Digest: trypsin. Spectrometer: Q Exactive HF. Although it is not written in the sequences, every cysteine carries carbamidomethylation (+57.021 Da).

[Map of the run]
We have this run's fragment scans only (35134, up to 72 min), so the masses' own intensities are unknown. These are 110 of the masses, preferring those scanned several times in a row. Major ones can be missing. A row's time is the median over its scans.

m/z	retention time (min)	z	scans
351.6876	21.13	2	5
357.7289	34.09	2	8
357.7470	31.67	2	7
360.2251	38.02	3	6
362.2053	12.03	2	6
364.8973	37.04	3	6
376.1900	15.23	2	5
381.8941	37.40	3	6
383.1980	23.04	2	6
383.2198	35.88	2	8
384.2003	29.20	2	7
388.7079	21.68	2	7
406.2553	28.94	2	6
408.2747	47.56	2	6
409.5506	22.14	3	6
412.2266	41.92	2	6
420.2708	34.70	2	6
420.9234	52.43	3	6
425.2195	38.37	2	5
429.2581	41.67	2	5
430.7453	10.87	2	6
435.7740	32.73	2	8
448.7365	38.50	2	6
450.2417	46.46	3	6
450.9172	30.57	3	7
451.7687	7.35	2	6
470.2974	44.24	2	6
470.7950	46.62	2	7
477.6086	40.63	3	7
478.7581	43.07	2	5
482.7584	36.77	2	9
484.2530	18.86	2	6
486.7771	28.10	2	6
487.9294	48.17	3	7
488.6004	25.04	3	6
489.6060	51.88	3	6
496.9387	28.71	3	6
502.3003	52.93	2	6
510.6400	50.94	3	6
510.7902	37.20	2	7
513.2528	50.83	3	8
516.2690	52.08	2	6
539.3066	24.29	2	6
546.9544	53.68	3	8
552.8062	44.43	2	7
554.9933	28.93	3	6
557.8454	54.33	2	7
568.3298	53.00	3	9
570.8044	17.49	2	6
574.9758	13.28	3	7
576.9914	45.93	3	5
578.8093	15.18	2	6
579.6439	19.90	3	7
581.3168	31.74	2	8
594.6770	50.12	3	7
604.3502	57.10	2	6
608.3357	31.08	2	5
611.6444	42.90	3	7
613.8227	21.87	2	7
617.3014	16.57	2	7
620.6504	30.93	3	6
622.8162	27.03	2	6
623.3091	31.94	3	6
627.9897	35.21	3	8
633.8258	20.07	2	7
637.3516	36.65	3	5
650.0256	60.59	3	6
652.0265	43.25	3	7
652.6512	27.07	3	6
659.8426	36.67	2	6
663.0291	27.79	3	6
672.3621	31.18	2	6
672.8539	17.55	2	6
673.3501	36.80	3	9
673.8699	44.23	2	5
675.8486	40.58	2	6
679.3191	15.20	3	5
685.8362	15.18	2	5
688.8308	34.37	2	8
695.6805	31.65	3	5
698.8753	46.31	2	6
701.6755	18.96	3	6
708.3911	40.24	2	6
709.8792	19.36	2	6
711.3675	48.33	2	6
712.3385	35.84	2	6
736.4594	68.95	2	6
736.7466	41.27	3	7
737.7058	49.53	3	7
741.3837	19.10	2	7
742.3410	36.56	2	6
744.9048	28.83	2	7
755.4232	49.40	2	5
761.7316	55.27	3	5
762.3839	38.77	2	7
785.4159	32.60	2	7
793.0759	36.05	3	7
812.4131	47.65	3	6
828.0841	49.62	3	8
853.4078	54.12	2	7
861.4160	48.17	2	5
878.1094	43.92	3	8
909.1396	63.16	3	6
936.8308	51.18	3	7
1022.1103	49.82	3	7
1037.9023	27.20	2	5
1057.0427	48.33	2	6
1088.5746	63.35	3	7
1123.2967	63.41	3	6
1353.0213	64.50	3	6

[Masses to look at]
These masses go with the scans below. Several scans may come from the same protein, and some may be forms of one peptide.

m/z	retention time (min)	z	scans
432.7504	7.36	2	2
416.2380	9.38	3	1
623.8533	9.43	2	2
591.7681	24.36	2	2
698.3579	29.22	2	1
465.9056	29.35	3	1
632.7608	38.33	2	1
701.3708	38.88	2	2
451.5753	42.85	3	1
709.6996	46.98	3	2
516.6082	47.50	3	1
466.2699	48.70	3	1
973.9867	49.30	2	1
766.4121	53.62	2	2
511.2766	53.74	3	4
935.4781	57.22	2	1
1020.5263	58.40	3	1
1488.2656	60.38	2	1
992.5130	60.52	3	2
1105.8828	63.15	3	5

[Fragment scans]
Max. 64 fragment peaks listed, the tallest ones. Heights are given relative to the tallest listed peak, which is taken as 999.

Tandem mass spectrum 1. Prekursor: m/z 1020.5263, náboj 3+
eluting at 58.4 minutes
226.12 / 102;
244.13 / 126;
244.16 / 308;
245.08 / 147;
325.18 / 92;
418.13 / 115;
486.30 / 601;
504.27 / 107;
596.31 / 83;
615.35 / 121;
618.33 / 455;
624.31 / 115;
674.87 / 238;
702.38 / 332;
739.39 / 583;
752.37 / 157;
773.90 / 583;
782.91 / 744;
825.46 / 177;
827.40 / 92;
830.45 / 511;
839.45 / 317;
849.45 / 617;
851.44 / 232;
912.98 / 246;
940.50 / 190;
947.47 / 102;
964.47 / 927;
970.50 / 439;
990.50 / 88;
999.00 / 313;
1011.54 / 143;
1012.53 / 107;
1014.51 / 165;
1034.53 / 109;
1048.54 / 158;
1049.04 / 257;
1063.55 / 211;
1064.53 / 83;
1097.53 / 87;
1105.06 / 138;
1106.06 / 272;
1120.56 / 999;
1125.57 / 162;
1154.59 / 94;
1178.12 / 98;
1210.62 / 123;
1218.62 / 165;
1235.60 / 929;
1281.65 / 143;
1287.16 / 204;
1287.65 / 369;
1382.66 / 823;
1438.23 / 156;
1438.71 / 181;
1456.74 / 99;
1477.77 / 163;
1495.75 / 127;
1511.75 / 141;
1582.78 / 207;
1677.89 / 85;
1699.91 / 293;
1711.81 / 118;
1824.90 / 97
Interpretation: ALSSQHQVRVEIESLFDGVDFSEPLTR
Posterior probability: 90%
Peaks accounted for:
mz,ion
244.16,a3
486.30,y4
504.27,b9++
596.31,a6
615.35,y5
618.33,b11++
624.31,b6
674.87,b12++
702.38,y6
739.39,b13++
752.37,b7
773.90,b14-H2O++
782.91,b14++
830.45,b15-H2O++
839.45,b15++
849.45,y7
851.44,b8
912.98,b16++
964.47,y8
970.50,b17++
990.50,b9-NH3
999.00,b18++
1014.51,p-H2O+++
1048.54,b19++
1049.04,b19++ isotope
1063.55,y9
1097.53,b20-NH3++
1105.06,y19++
1106.06,b20++
1120.56,y10
1154.59,y20++
1218.62,y21++
1235.60,y11
1287.16,y22++
1287.65,y22++ isotope
1382.66,y12
1438.23,y25++
1477.77,b13
1495.75,y13
1582.78,y14
1677.89,b15
1711.81,y15
1824.90,y16

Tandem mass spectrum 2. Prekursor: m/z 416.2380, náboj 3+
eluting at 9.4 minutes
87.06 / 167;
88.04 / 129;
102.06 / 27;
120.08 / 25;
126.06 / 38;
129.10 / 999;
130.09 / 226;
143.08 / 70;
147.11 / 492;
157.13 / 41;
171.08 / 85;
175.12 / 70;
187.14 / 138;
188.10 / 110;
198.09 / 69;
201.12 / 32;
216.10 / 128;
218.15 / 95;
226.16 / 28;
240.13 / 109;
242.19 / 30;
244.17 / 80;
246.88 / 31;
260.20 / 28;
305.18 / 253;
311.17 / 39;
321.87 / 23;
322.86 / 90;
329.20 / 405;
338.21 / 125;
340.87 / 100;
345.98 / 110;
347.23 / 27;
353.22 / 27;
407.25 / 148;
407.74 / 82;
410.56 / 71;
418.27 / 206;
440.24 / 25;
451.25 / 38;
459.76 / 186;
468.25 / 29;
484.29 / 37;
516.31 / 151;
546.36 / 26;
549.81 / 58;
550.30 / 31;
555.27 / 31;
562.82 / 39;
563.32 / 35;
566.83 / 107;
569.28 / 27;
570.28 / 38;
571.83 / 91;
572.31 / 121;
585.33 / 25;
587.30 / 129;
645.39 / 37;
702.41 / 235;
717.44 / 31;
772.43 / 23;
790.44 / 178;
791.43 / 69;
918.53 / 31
Interpretation: NTIKDEKIASK
Posterior probability: 95%
Peaks accounted for:
mz,ion
87.06,a1
88.04,immonium D
102.06,immonium E
129.10,y1-H2O
130.09,y1-NH3
147.11,y1
188.10,a2
198.09,b2-H2O
201.12,y4-NH3++
216.10,b2
242.19,internal-IK
305.18,y3
311.17,b3-H2O
329.20,y6-H2O++
338.21,y6++
410.56,p-NH3+++
418.27,y4
440.24,b4-NH3
451.25,y8-NH3++
459.76,y8++
516.31,y9++
546.36,y5
555.27,b5-NH3
566.83,y10++
572.31,b5
790.44,y7
918.53,y8

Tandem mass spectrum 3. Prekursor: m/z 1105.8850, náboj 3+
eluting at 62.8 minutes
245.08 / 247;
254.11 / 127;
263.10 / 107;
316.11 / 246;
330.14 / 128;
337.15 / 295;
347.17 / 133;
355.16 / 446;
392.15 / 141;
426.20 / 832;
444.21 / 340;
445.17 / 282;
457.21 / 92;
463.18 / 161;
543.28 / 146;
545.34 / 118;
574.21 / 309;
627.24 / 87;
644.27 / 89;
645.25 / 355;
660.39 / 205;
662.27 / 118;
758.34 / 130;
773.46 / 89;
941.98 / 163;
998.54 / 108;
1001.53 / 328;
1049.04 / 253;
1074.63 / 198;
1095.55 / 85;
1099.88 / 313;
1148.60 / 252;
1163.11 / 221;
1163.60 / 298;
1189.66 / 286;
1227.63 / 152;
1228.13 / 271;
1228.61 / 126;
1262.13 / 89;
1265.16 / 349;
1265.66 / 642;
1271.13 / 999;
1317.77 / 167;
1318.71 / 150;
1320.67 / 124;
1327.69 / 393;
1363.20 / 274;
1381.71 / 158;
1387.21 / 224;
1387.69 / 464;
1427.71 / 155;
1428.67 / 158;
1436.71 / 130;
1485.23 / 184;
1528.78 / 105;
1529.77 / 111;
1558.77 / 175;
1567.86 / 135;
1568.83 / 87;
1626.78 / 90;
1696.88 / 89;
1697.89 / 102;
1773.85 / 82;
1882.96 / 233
Interpretation: QAFDEAISELDTLGEESYKDSTLIMQLLR
Posterior probability: 99%
Peaks accounted for:
mz,ion
245.08,internal-DE
263.10,internal-FD
316.11,internal-DEA
330.14,b3-NH3
347.17,b3
392.15,internal-FDE
445.17,b4-NH3
463.18,internal-AFDE
574.21,b5-NH3
644.27,b6-H2O
645.25,b6-NH3
660.39,y5
662.27,b6
758.34,b7-NH3
773.46,y6
941.98,y16++
998.54,y17++
1049.04,y18++
1074.63,y9
1099.88,p-H2O+++
1163.11,y20++
1189.66,y10
1227.63,y21++
1228.13,y21++ isotope
1262.13,y22-H2O++
1271.13,y22++
1317.77,y11
1327.69,y23++
1363.20,y24++
1427.71,y25++
1485.23,y26++
1558.77,y27++
1567.86,y13
1696.88,y14
1697.89,y14 isotope
1882.96,y16

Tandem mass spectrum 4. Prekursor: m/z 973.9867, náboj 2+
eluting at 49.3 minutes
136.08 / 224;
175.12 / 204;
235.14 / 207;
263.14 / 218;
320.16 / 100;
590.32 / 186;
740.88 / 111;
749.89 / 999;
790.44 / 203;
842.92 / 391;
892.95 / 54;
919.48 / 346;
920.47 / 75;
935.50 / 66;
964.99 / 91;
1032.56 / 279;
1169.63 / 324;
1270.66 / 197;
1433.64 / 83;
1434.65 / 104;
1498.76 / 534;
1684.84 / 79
Interpretation: YVGEPMTHLESIASSAVR
Posterior probability: 99%
Peaks accounted for:
mz,ion
136.08,immonium Y
175.12,y1
235.14,a2
263.14,b2
320.16,b3
590.32,y6
740.88,y14-H2O++
749.89,y14++
790.44,y8
842.92,y16++
919.48,y9
964.99,p-H2O++
1032.56,y10
1169.63,y11
1270.66,y12
1498.76,y14
1684.84,y16

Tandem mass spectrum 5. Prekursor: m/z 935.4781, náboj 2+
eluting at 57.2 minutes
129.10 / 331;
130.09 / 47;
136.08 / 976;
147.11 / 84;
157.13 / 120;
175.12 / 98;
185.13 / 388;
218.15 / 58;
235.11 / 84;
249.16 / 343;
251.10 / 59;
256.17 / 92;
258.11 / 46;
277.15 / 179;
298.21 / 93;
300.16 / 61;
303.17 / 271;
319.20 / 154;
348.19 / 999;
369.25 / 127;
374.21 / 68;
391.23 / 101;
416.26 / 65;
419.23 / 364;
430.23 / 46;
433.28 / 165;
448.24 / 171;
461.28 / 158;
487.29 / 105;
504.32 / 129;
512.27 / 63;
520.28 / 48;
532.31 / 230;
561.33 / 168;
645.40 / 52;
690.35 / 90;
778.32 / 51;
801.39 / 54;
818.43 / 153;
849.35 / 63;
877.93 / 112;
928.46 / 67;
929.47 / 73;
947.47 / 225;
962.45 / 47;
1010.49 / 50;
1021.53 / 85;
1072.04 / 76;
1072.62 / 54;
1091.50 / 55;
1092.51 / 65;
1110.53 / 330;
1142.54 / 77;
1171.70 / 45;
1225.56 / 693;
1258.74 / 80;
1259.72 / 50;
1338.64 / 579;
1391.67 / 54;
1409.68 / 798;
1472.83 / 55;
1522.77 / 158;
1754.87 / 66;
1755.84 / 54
Interpretation: no confident match

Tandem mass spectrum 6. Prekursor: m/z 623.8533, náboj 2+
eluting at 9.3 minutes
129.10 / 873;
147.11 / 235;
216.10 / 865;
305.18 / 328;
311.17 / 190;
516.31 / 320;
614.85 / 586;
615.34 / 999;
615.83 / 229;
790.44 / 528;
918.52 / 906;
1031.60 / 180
The same neutral mass as scan 2, in a different charge state and at about the same time. Shared peaks include that scan's b2, y1, y3, y7, y8 and y9++.
Interpretation: NTIKDEKIASK
Posterior probability: 99%
Peaks accounted for:
mz,ion
129.10,y1-H2O
147.11,y1
216.10,b2
305.18,y3
311.17,b3-H2O
516.31,y9++
614.85,p-H2O++
615.34,p-NH3++
790.44,y7
918.52,y8
1031.60,y9

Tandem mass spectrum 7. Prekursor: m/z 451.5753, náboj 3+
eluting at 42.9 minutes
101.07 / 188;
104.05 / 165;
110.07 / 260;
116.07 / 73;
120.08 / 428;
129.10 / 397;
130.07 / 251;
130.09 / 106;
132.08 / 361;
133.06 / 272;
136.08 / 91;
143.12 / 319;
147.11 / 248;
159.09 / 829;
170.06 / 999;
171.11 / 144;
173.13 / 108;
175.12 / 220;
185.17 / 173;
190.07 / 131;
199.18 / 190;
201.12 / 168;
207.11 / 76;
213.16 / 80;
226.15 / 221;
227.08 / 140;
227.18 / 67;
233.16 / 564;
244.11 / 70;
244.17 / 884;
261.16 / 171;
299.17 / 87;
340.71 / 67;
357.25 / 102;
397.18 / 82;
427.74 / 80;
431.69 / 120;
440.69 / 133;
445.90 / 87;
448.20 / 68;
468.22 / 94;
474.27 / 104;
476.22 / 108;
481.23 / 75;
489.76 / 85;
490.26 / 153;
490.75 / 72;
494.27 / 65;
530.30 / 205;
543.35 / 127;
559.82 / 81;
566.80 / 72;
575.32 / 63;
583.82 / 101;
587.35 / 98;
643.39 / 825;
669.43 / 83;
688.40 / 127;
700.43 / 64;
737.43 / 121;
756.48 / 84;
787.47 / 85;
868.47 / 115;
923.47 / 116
Interpretation: WGLQMGHSVLPK
Posterior probability: 99%
Peaks accounted for:
mz,ion
101.07,immonium Q
104.05,immonium M
110.07,immonium H
129.10,y1-H2O
130.09,y1-NH3
147.11,y1
159.09,immonium W
226.15,y2-H2O
244.11,b2
244.17,y2
299.17,internal-GLQ
340.71,y6++
357.25,y3
397.18,b7-NH3++
440.69,b8-NH3++
445.90,p-NH3+++
468.22,b4-NH3
489.76,y9-H2O++
543.35,y5
583.82,y11++
737.43,y7
868.47,y8

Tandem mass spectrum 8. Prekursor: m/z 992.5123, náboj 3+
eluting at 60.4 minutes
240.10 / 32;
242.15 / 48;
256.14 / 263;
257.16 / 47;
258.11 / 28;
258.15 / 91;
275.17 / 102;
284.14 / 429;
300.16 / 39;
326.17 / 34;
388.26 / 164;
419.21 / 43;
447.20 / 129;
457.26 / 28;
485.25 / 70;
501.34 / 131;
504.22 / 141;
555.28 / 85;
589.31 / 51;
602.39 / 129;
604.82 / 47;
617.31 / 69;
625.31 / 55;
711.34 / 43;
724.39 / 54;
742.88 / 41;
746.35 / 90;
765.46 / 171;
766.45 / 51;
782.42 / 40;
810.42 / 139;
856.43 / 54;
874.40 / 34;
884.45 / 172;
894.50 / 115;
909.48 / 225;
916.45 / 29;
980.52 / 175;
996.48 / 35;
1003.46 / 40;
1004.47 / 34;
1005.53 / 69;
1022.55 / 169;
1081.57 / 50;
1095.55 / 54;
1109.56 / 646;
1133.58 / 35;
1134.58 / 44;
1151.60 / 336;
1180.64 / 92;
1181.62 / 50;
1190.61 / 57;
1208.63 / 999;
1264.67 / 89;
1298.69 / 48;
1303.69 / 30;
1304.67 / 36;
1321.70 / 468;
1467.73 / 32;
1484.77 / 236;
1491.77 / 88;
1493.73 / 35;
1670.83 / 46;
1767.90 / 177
Interpretation: IFSHPEVVAEVPWYGIEQEYTLLQK
Posterior probability: 99%
Peaks accounted for:
mz,ion
240.10,internal-EQ-H2O
242.15,internal-LQ
256.14,internal-PW-CO
257.16,y2-H2O
258.11,internal-EQ
258.15,y2-NH3
275.17,y2
284.14,internal-PW
300.16,internal-VAE
326.17,internal-PEV
388.26,y3
447.20,internal-PWY
457.26,a4
485.25,b4
501.34,y4
504.22,internal-PWYG
555.28,b10++
602.39,y5
604.82,b11++
617.31,internal-PWYGI
711.34,b6
742.88,y12++
746.35,internal-PWYGIE
765.46,y6
782.42,a7
810.42,b7
856.43,b15++
884.45,y14++
894.50,y7
909.48,b8
980.52,b9
1005.53,y8-NH3
1022.55,y8
1081.57,a10
1109.56,b10
1133.58,y9-H2O
1134.58,y9-NH3
1151.60,y9
1180.64,a11
1190.61,b11-H2O
1208.63,b11
1264.67,y10
1303.69,y11-H2O
1304.67,y11-NH3
1321.70,y11
1467.73,y12-NH3
1484.77,y12
1491.77,b13
1670.83,y13
1767.90,y14

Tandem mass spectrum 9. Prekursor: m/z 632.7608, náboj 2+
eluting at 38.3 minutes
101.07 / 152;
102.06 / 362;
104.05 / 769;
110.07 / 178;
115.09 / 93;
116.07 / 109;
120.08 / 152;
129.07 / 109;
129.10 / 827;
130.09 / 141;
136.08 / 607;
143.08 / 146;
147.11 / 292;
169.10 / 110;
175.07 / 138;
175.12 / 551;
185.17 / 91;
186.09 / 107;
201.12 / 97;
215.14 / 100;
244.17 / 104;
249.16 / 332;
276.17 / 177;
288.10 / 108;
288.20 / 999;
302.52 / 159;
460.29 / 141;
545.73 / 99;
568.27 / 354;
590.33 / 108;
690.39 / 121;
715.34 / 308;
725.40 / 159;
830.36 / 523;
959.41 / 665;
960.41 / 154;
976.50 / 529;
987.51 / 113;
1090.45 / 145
Interpretation: SSMEDFYETR
Posterior probability: 99%
Peaks accounted for:
mz,ion
102.06,immonium E
104.05,immonium M
120.08,immonium F
136.08,immonium Y
175.07,b2
175.12,y1
276.17,y2
288.10,b3-H2O
545.73,y8++
568.27,y4
715.34,y5
830.36,y6
959.41,y7
1090.45,y8

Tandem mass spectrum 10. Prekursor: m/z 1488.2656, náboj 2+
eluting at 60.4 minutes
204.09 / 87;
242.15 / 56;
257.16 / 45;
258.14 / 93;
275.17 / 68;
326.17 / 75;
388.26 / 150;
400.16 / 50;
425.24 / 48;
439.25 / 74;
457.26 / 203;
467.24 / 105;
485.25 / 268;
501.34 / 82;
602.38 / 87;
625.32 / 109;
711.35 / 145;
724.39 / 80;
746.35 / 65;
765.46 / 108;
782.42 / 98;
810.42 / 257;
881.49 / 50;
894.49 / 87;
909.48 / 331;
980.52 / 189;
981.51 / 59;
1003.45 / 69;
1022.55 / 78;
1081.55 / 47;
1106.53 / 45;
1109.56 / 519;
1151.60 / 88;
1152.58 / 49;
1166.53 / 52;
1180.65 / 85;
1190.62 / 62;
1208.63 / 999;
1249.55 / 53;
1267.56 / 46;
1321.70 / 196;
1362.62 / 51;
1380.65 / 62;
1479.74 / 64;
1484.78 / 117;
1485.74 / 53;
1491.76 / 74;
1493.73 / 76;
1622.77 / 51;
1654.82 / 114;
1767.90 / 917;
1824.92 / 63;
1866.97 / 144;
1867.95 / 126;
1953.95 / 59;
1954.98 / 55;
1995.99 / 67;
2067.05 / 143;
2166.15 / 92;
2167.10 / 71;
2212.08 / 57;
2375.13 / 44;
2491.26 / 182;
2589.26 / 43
The same neutral mass as scan 8, at another charge and at about the same time. Shared peaks include that scan's y5, y6, y7, y8, y9, y11, y12 and y14.
Interpretation: IFSHPEVVAEVPWYGIEQEYTLLQK
Posterior probability: 99%
Peaks accounted for:
mz,ion
242.15,internal-LQ
257.16,y2-H2O
258.14,y2-NH3
275.17,y2
326.17,internal-PEV
388.26,y3
425.24,internal-PEVV
457.26,a4
467.24,b4-H2O
485.25,b4
501.34,y4
602.38,y5
625.32,internal-PEVVAE
711.35,b6
746.35,internal-PWYGIE
765.46,y6
782.42,a7
810.42,b7
881.49,a8
894.49,y7
909.48,b8
980.52,b9
1022.55,y8
1109.56,b10
1151.60,y9
1190.62,b11-H2O
1208.63,b11
1321.70,y11
1479.74,p-NH3++
1484.78,y12
1491.76,b13
1654.82,b14
1767.90,y14
1824.92,b16
1866.97,y15
1953.95,b17
1995.99,y16
2067.05,y17
2166.15,y18
2491.26,y21

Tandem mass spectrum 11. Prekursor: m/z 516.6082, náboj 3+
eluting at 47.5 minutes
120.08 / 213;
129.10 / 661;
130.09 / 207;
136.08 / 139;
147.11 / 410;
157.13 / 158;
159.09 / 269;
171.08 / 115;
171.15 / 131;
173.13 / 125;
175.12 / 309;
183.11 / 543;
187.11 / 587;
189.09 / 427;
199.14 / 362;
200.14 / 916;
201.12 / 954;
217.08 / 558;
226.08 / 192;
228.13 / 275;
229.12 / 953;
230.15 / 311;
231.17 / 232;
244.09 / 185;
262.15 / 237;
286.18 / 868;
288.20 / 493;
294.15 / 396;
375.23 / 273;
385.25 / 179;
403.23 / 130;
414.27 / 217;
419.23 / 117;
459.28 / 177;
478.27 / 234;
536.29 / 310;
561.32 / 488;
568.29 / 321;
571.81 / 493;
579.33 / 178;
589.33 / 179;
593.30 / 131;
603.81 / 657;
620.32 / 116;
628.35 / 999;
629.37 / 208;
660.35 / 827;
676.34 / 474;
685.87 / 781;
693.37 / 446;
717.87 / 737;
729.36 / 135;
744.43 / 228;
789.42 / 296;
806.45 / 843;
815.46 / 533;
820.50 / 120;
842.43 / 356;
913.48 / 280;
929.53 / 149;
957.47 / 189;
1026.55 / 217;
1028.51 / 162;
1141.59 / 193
Interpretation: LDLAGRDLTDALM(ox)K
Posterior probability: 95%
Peaks accounted for:
mz,ion
129.10,y1-H2O
130.09,y1-NH3
147.11,y1
201.12,a2
229.12,b2
230.15,y2-CH4SO
294.15,y2
414.27,y4-CH4SO
419.23,b8-NH3++
478.27,y4
536.29,y10-CH4SO++
568.29,y10++
571.81,y11-CH4SO++
593.30,y5
603.81,y11++
628.35,y12-CH4SO++
660.35,y12++
685.87,y13-CH4SO++
717.87,y13++
789.42,y7-H2O
1141.59,b11

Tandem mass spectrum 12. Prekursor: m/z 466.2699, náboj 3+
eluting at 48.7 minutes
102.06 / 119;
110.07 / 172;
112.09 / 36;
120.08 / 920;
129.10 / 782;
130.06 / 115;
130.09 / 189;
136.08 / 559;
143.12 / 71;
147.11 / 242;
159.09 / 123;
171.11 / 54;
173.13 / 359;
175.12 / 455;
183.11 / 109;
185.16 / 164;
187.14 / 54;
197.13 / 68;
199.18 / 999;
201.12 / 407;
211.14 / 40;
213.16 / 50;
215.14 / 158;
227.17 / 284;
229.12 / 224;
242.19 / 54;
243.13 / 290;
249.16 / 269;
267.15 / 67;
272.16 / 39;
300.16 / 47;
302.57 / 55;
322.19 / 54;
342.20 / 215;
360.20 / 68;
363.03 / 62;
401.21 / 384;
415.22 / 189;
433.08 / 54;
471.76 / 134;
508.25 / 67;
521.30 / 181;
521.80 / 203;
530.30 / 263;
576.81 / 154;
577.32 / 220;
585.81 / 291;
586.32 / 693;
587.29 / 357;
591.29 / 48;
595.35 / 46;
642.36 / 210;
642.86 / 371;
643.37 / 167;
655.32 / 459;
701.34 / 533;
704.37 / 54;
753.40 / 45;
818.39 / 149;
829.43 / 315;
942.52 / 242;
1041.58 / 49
Interpretation: ILEVLKNWPQ(deam)R
Posterior probability: 98%
Peaks accounted for:
mz,ion
102.06,immonium E
112.09,immonium R-NH3
159.09,immonium W
175.12,y1
199.18,a2
227.17,b2
342.20,internal-LEV
401.21,y3
415.22,y6++
471.76,y7++
521.30,y8++
521.80,y8++ isotope
576.81,y9-H2O++
577.32,y9-H2O++ isotope
585.81,y9++
587.29,y4
642.36,y10++
701.34,y5
829.43,y6
942.52,y7
1041.58,y8

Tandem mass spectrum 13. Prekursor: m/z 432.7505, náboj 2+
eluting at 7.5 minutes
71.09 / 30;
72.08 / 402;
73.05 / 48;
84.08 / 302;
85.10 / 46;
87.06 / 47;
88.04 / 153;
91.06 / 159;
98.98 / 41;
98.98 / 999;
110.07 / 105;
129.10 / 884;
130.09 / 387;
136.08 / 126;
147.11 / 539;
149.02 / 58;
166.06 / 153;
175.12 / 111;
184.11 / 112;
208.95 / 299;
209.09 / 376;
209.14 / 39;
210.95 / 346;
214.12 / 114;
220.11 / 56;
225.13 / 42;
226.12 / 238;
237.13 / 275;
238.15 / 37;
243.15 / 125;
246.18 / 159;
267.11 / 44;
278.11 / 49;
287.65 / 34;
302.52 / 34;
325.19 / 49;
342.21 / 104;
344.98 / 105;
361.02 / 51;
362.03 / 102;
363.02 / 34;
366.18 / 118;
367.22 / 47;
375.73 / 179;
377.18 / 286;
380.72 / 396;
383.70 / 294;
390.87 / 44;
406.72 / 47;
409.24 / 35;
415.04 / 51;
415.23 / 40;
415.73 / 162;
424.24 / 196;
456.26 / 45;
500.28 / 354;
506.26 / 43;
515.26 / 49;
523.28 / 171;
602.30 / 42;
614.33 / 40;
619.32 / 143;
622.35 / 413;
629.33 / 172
Interpretation: NKVNYVK
Posterior probability: 99%
Peaks accounted for:
mz,ion
72.08,immonium V
84.08,immonium K-NH3
87.06,a1
129.10,y1-H2O
130.09,y1-NH3
136.08,immonium Y
147.11,y1
225.13,b2-H2O
226.12,b2-NH3
243.15,b2
246.18,y2
325.19,b3-NH3
342.21,b3
367.22,y6-NH3++
375.73,y6++
377.18,internal-VNY
409.24,y3
424.24,p-NH3++
456.26,b4
506.26,y4-NH3
523.28,y4
602.30,b5-NH3
619.32,b5
622.35,y5

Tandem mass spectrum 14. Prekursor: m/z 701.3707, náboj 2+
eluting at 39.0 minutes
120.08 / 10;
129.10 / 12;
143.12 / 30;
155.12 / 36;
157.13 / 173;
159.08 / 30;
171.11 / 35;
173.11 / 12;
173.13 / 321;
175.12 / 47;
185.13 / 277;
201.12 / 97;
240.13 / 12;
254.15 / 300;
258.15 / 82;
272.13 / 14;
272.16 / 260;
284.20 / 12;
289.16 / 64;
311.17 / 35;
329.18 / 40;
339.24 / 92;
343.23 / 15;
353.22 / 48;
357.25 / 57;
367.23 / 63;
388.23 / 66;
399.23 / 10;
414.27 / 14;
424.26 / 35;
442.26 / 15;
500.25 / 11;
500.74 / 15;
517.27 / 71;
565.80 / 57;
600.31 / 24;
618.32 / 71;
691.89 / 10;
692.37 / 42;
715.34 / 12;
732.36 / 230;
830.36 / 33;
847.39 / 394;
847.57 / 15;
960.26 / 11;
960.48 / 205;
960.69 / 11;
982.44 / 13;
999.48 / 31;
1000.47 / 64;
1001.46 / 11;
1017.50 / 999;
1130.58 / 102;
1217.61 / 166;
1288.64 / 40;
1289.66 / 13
Interpretation: LASIGLE(me)NTEANR
Posterior probability: 45%
Runners-up: LASIGLENTE(me)ANR (45%)
These differ only in where the modification sits.
Peaks accounted for under the best match:
mz,ion
143.12,internal-IG-CO
157.13,a2
159.08,internal-AS
171.11,internal-IG
173.13,internal-SI-CO
175.12,y1
185.13,b2
201.12,internal-SI
240.13,internal-SIG-H2O
254.15,b3-H2O
258.15,internal-SIG
272.16,b3
284.20,internal-IGL
289.16,y2
329.18,internal-ASIG
367.23,b4-H2O
414.27,a5
424.26,b5-H2O
442.26,b5
500.25,y9-H2O++
500.74,y9-NH3++
565.80,y10++
600.31,y11-H2O++
830.36,y7-NH3
847.39,y7
960.48,y8
999.48,y9-H2O
1000.47,y9-NH3
1017.50,y9
1130.58,y10
1217.61,y11
1288.64,y12

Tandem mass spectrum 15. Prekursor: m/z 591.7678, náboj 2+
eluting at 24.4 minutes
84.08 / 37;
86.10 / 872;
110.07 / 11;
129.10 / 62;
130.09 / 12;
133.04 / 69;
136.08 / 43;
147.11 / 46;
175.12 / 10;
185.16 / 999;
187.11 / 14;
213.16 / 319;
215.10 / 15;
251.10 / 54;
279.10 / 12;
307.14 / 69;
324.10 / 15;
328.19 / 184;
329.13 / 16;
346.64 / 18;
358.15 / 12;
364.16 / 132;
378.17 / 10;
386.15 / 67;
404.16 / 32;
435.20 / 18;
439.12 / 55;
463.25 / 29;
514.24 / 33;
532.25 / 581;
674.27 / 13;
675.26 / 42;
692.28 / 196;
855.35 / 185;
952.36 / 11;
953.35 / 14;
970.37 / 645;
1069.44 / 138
Interpretation: IVDYCPAGCK
Posterior probability: 99%
Peaks accounted for:
mz,ion
84.08,immonium K-NH3
86.10,immonium L/I
129.10,y1-H2O
130.09,y1-NH3
133.04,immonium C(cam)
136.08,immonium Y
147.11,y1
185.16,a2
187.11,internal-VD-CO
213.16,b2
215.10,internal-VD
251.10,internal-DY-CO
279.10,internal-DY
307.14,y2
324.10,internal-YC
328.19,b3
329.13,internal-CPA
346.64,y6++
364.16,y3
378.17,internal-VDY
386.15,internal-CPAG
435.20,y4
532.25,y5
675.26,y6-NH3
692.28,y6
855.35,y7
952.36,y8-H2O
953.35,y8-NH3
970.37,y8
1069.44,y9

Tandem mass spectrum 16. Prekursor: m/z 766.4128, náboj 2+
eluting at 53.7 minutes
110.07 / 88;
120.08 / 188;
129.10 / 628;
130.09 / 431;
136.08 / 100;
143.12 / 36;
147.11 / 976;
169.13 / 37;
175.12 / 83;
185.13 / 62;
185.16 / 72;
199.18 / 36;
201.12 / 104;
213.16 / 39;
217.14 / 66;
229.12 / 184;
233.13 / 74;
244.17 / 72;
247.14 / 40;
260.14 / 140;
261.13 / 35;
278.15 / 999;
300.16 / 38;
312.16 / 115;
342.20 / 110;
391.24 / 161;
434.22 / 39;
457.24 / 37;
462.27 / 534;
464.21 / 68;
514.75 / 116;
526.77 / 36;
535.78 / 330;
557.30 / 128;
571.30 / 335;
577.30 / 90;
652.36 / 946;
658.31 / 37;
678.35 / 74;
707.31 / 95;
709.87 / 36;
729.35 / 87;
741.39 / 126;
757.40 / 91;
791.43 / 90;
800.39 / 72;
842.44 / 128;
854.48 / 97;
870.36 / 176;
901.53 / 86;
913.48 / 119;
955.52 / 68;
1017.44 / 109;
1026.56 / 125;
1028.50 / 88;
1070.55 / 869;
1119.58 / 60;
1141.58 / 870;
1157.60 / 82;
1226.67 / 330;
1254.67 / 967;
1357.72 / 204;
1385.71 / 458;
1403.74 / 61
Compared with scan 11, this peptide measures about 15.99 Da lighter. Recurring here: scan 11's b2, b11 and y1. Moved by the same mass, divided by the ion's charge: that scan's y2 to 278.15, y4 to 462.27, y5 to 577.30, y12++ to 652.36, y13++ to 709.87.
Interpretation: LDLAGRDLTDALMK
Posterior probability: 99%
Peaks accounted for:
mz,ion
129.10,y1-H2O
130.09,y1-NH3
147.11,y1
185.13,internal-LA
201.12,a2
229.12,b2
260.14,y2-H2O
261.13,y2-NH3
278.15,y2
300.16,internal-DLA
342.20,b3
391.24,y3
462.27,y4
526.77,b10-H2O++
535.78,b10++
571.30,b11++
577.30,y5
652.36,y12++
678.35,y6
709.87,y13++
741.39,b7
757.40,p-H2O++
791.43,y7
854.48,b8
955.52,b9
1070.55,b10
1119.58,y10
1141.58,b11
1226.67,a12
1254.67,b12
1357.72,a13
1385.71,b13

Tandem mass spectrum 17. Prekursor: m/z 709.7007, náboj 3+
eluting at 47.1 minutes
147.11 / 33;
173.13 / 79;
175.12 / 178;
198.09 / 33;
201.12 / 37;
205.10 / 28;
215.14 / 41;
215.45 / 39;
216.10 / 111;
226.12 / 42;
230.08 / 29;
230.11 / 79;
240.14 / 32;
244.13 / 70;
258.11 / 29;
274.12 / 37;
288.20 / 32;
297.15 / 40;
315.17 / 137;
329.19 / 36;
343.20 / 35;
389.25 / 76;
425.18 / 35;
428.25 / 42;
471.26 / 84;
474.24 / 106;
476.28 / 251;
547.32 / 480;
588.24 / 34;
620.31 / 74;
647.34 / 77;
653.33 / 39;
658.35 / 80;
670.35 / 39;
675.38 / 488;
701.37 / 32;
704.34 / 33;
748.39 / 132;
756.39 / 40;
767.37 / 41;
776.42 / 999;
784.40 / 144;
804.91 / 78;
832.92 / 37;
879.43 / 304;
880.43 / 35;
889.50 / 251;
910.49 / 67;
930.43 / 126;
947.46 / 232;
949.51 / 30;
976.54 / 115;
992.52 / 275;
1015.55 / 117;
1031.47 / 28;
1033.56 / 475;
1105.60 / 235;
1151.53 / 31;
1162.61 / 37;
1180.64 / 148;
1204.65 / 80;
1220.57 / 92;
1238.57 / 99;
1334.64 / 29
Interpretation: unknown

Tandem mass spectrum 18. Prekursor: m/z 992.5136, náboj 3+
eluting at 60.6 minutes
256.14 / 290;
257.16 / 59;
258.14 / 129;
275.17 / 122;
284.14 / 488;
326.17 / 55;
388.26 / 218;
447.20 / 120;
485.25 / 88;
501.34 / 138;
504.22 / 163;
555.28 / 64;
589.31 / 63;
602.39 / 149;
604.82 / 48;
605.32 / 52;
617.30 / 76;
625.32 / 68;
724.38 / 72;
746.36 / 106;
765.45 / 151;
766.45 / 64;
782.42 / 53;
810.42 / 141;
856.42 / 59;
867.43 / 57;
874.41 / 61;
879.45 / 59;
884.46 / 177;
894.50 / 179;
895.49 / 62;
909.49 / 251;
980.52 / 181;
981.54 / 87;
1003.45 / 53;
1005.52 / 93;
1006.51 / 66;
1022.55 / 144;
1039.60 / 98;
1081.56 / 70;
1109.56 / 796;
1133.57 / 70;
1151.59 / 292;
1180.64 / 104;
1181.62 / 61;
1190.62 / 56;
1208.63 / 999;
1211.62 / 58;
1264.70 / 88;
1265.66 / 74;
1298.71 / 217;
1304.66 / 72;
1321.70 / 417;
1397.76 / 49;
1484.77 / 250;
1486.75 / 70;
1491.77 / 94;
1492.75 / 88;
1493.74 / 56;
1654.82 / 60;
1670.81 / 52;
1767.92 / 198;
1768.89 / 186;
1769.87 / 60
The same neutral mass as scan 10, at another charge and at about the same time. The peaks in common include that scan's y5, y6, y7, y8, y9, y11, y12 and y14.
Interpretation: IFSHPEVVAEVPWYGIEQEYTLLQK
Posterior probability: 99%
Peaks accounted for:
mz,ion
256.14,internal-PW-CO
258.14,y2-NH3
275.17,y2
284.14,internal-PW
326.17,internal-PEV
388.26,y3
447.20,internal-PWY
485.25,b4
501.34,y4
504.22,internal-PWYG
555.28,b10++
602.39,y5
604.82,b11++
605.32,b11++ isotope
617.30,internal-PWYGI
625.32,internal-PEVVAE
746.36,internal-PWYGIE
765.45,y6
782.42,a7
810.42,b7
856.42,b15++
884.46,y14++
894.50,y7
909.49,b8
980.52,b9
1005.52,y8-NH3
1022.55,y8
1109.56,b10
1133.57,y9-H2O
1151.59,y9
1180.64,a11
1190.62,b11-H2O
1208.63,b11
1264.70,y10
1304.66,y11-NH3
1321.70,y11
1484.77,y12
1491.77,b13
1654.82,b14
1767.92,y14

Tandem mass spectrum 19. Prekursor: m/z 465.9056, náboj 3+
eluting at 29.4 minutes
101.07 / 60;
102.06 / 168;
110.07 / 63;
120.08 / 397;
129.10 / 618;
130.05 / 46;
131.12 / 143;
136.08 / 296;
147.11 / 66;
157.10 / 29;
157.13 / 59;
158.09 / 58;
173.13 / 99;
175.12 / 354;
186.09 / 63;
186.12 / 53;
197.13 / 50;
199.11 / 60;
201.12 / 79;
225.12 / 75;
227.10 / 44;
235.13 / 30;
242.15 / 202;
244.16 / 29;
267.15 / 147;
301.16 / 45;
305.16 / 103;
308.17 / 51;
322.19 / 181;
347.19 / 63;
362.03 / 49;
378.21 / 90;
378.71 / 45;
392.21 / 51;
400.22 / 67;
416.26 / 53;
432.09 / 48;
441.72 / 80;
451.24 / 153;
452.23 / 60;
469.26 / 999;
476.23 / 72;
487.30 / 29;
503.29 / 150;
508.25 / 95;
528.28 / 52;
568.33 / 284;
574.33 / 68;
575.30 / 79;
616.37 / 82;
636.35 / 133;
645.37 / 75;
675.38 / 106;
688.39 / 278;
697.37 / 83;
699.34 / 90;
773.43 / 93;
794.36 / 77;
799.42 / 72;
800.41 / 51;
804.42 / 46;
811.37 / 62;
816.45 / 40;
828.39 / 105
Interpretation: VKGQDGNEVFFR
Posterior probability: 98%
Peaks accounted for:
mz,ion
101.07,immonium Q
102.06,immonium E
120.08,immonium F
158.09,y1-NH3
175.12,y1
235.13,y3++
305.16,y2-NH3
322.19,y2
452.23,y3-NH3
469.26,y3
528.28,b5
568.33,y4
697.37,y5
699.34,b7
811.37,b8-NH3
828.39,b8

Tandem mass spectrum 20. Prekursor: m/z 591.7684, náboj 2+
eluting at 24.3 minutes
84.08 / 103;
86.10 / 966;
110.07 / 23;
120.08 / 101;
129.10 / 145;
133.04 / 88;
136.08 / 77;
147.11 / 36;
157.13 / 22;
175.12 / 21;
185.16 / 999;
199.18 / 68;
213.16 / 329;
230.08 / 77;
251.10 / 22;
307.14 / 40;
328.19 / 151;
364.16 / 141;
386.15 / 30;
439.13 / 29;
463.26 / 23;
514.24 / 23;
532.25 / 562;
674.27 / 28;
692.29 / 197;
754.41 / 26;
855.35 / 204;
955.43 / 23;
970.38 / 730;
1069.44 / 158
Same precursor as scan 15 and at about the same time. The peaks in common include that scan's y1, y2, y3, y5, y6, y7, y8 and y9.
Interpretation: IVDYCPAGCK
Posterior probability: 99%
Peaks accounted for:
mz,ion
84.08,immonium K-NH3
86.10,immonium L/I
129.10,y1-H2O
133.04,immonium C(cam)
136.08,immonium Y
147.11,y1
185.16,a2
213.16,b2
307.14,y2
328.19,b3
364.16,y3
386.15,internal-CPAG
439.13,internal-DYC
532.25,y5
692.29,y6
855.35,y7
970.38,y8
1069.44,y9

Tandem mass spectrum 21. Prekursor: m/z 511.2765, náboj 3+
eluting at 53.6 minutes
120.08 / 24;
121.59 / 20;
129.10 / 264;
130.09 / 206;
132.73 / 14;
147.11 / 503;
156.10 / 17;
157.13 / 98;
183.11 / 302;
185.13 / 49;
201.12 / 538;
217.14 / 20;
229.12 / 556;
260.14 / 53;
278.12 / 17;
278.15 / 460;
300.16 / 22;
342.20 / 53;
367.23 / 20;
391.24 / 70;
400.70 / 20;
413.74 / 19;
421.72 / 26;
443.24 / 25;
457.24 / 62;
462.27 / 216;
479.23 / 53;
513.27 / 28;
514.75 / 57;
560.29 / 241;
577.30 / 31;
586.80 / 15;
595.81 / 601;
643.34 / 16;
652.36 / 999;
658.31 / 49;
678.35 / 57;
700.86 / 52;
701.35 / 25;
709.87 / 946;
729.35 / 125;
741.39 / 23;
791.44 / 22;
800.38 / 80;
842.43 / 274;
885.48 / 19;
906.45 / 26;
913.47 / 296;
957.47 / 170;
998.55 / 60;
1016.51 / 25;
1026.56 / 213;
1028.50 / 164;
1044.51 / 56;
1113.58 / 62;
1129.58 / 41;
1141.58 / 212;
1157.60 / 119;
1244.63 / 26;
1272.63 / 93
The same neutral mass as scan 16, at another charge and at about the same time. The peaks in common include that scan's y2, y3, y4, y5, y6, y7, y12++ and y13++.
Interpretation: LDLAGRDLTDALMK
Posterior probability: 99%
Peaks accounted for:
mz,ion
129.10,y1-H2O
130.09,y1-NH3
147.11,y1
157.13,internal-LA-CO
185.13,internal-LA
201.12,a2
229.12,b2
260.14,y2-H2O
278.15,y2
300.16,internal-DLA
342.20,b3
391.24,y3
462.27,y4
560.29,y10++
577.30,y5
586.80,y11-H2O++
595.81,y11++
652.36,y12++
678.35,y6
700.86,y13-H2O++
701.35,y13-NH3++
709.87,y13++
741.39,b7
791.44,y7
1113.58,a11
1141.58,b11

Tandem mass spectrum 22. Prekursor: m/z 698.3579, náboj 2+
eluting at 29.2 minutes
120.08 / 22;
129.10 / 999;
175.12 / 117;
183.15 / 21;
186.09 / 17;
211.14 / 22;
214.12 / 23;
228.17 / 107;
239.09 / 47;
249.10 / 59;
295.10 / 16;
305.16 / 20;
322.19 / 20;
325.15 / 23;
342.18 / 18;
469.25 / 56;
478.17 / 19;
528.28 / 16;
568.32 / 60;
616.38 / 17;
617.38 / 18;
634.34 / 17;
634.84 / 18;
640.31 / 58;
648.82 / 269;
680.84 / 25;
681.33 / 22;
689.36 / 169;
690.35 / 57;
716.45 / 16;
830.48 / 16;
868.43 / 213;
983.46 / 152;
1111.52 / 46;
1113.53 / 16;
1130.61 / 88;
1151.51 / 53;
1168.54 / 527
Same neutral mass as scan 19, in a different charge state and at about the same time. The peaks in common include that scan's b5, y1, y2, y3 and y4.
Interpretation: VKGQDGNEVFFR
Posterior probability: 99%
Peaks accounted for:
mz,ion
120.08,immonium F
175.12,y1
186.09,internal-GQ
211.14,b2-NH3
228.17,b2
305.16,y2-NH3
322.19,y2
469.25,y3
528.28,b5
568.32,y4
640.31,y11-NH3++
648.82,y11++
681.33,b7-H2O
689.36,p-H2O++
868.43,y7
983.46,y8
1111.52,y9
1151.51,y10-NH3
1168.54,y10

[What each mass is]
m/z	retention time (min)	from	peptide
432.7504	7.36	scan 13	NKVNYVK
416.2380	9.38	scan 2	NTIKDEKIASK
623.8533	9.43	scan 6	NTIKDEKIASK
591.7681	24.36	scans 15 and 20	IVDYCPAGCK
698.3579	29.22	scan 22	VKGQDGNEVFFR
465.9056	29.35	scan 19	VKGQDGNEVFFR
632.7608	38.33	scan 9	SSMEDFYETR
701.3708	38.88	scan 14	LASIGLE(me)NTEANR (site uncertain)
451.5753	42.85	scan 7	WGLQMGHSVLPK
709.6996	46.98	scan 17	unassigned
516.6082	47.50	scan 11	LDLAGRDLTDALM(ox)K
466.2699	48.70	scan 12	ILEVLKNWPQ(deam)R
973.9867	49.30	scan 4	YVGEPMTHLESIASSAVR
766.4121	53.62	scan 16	LDLAGRDLTDALMK
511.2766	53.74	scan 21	LDLAGRDLTDALMK
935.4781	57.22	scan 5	unassigned
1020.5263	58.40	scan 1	ALSSQHQVRVEIESLFDGVDFSEPLTR
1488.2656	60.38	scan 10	IFSHPEVVAEVPWYGIEQEYTLLQK
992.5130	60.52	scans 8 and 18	IFSHPEVVAEVPWYGIEQEYTLLQK
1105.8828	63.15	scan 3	QAFDEAISELDTLGEESYKDSTLIMQLLR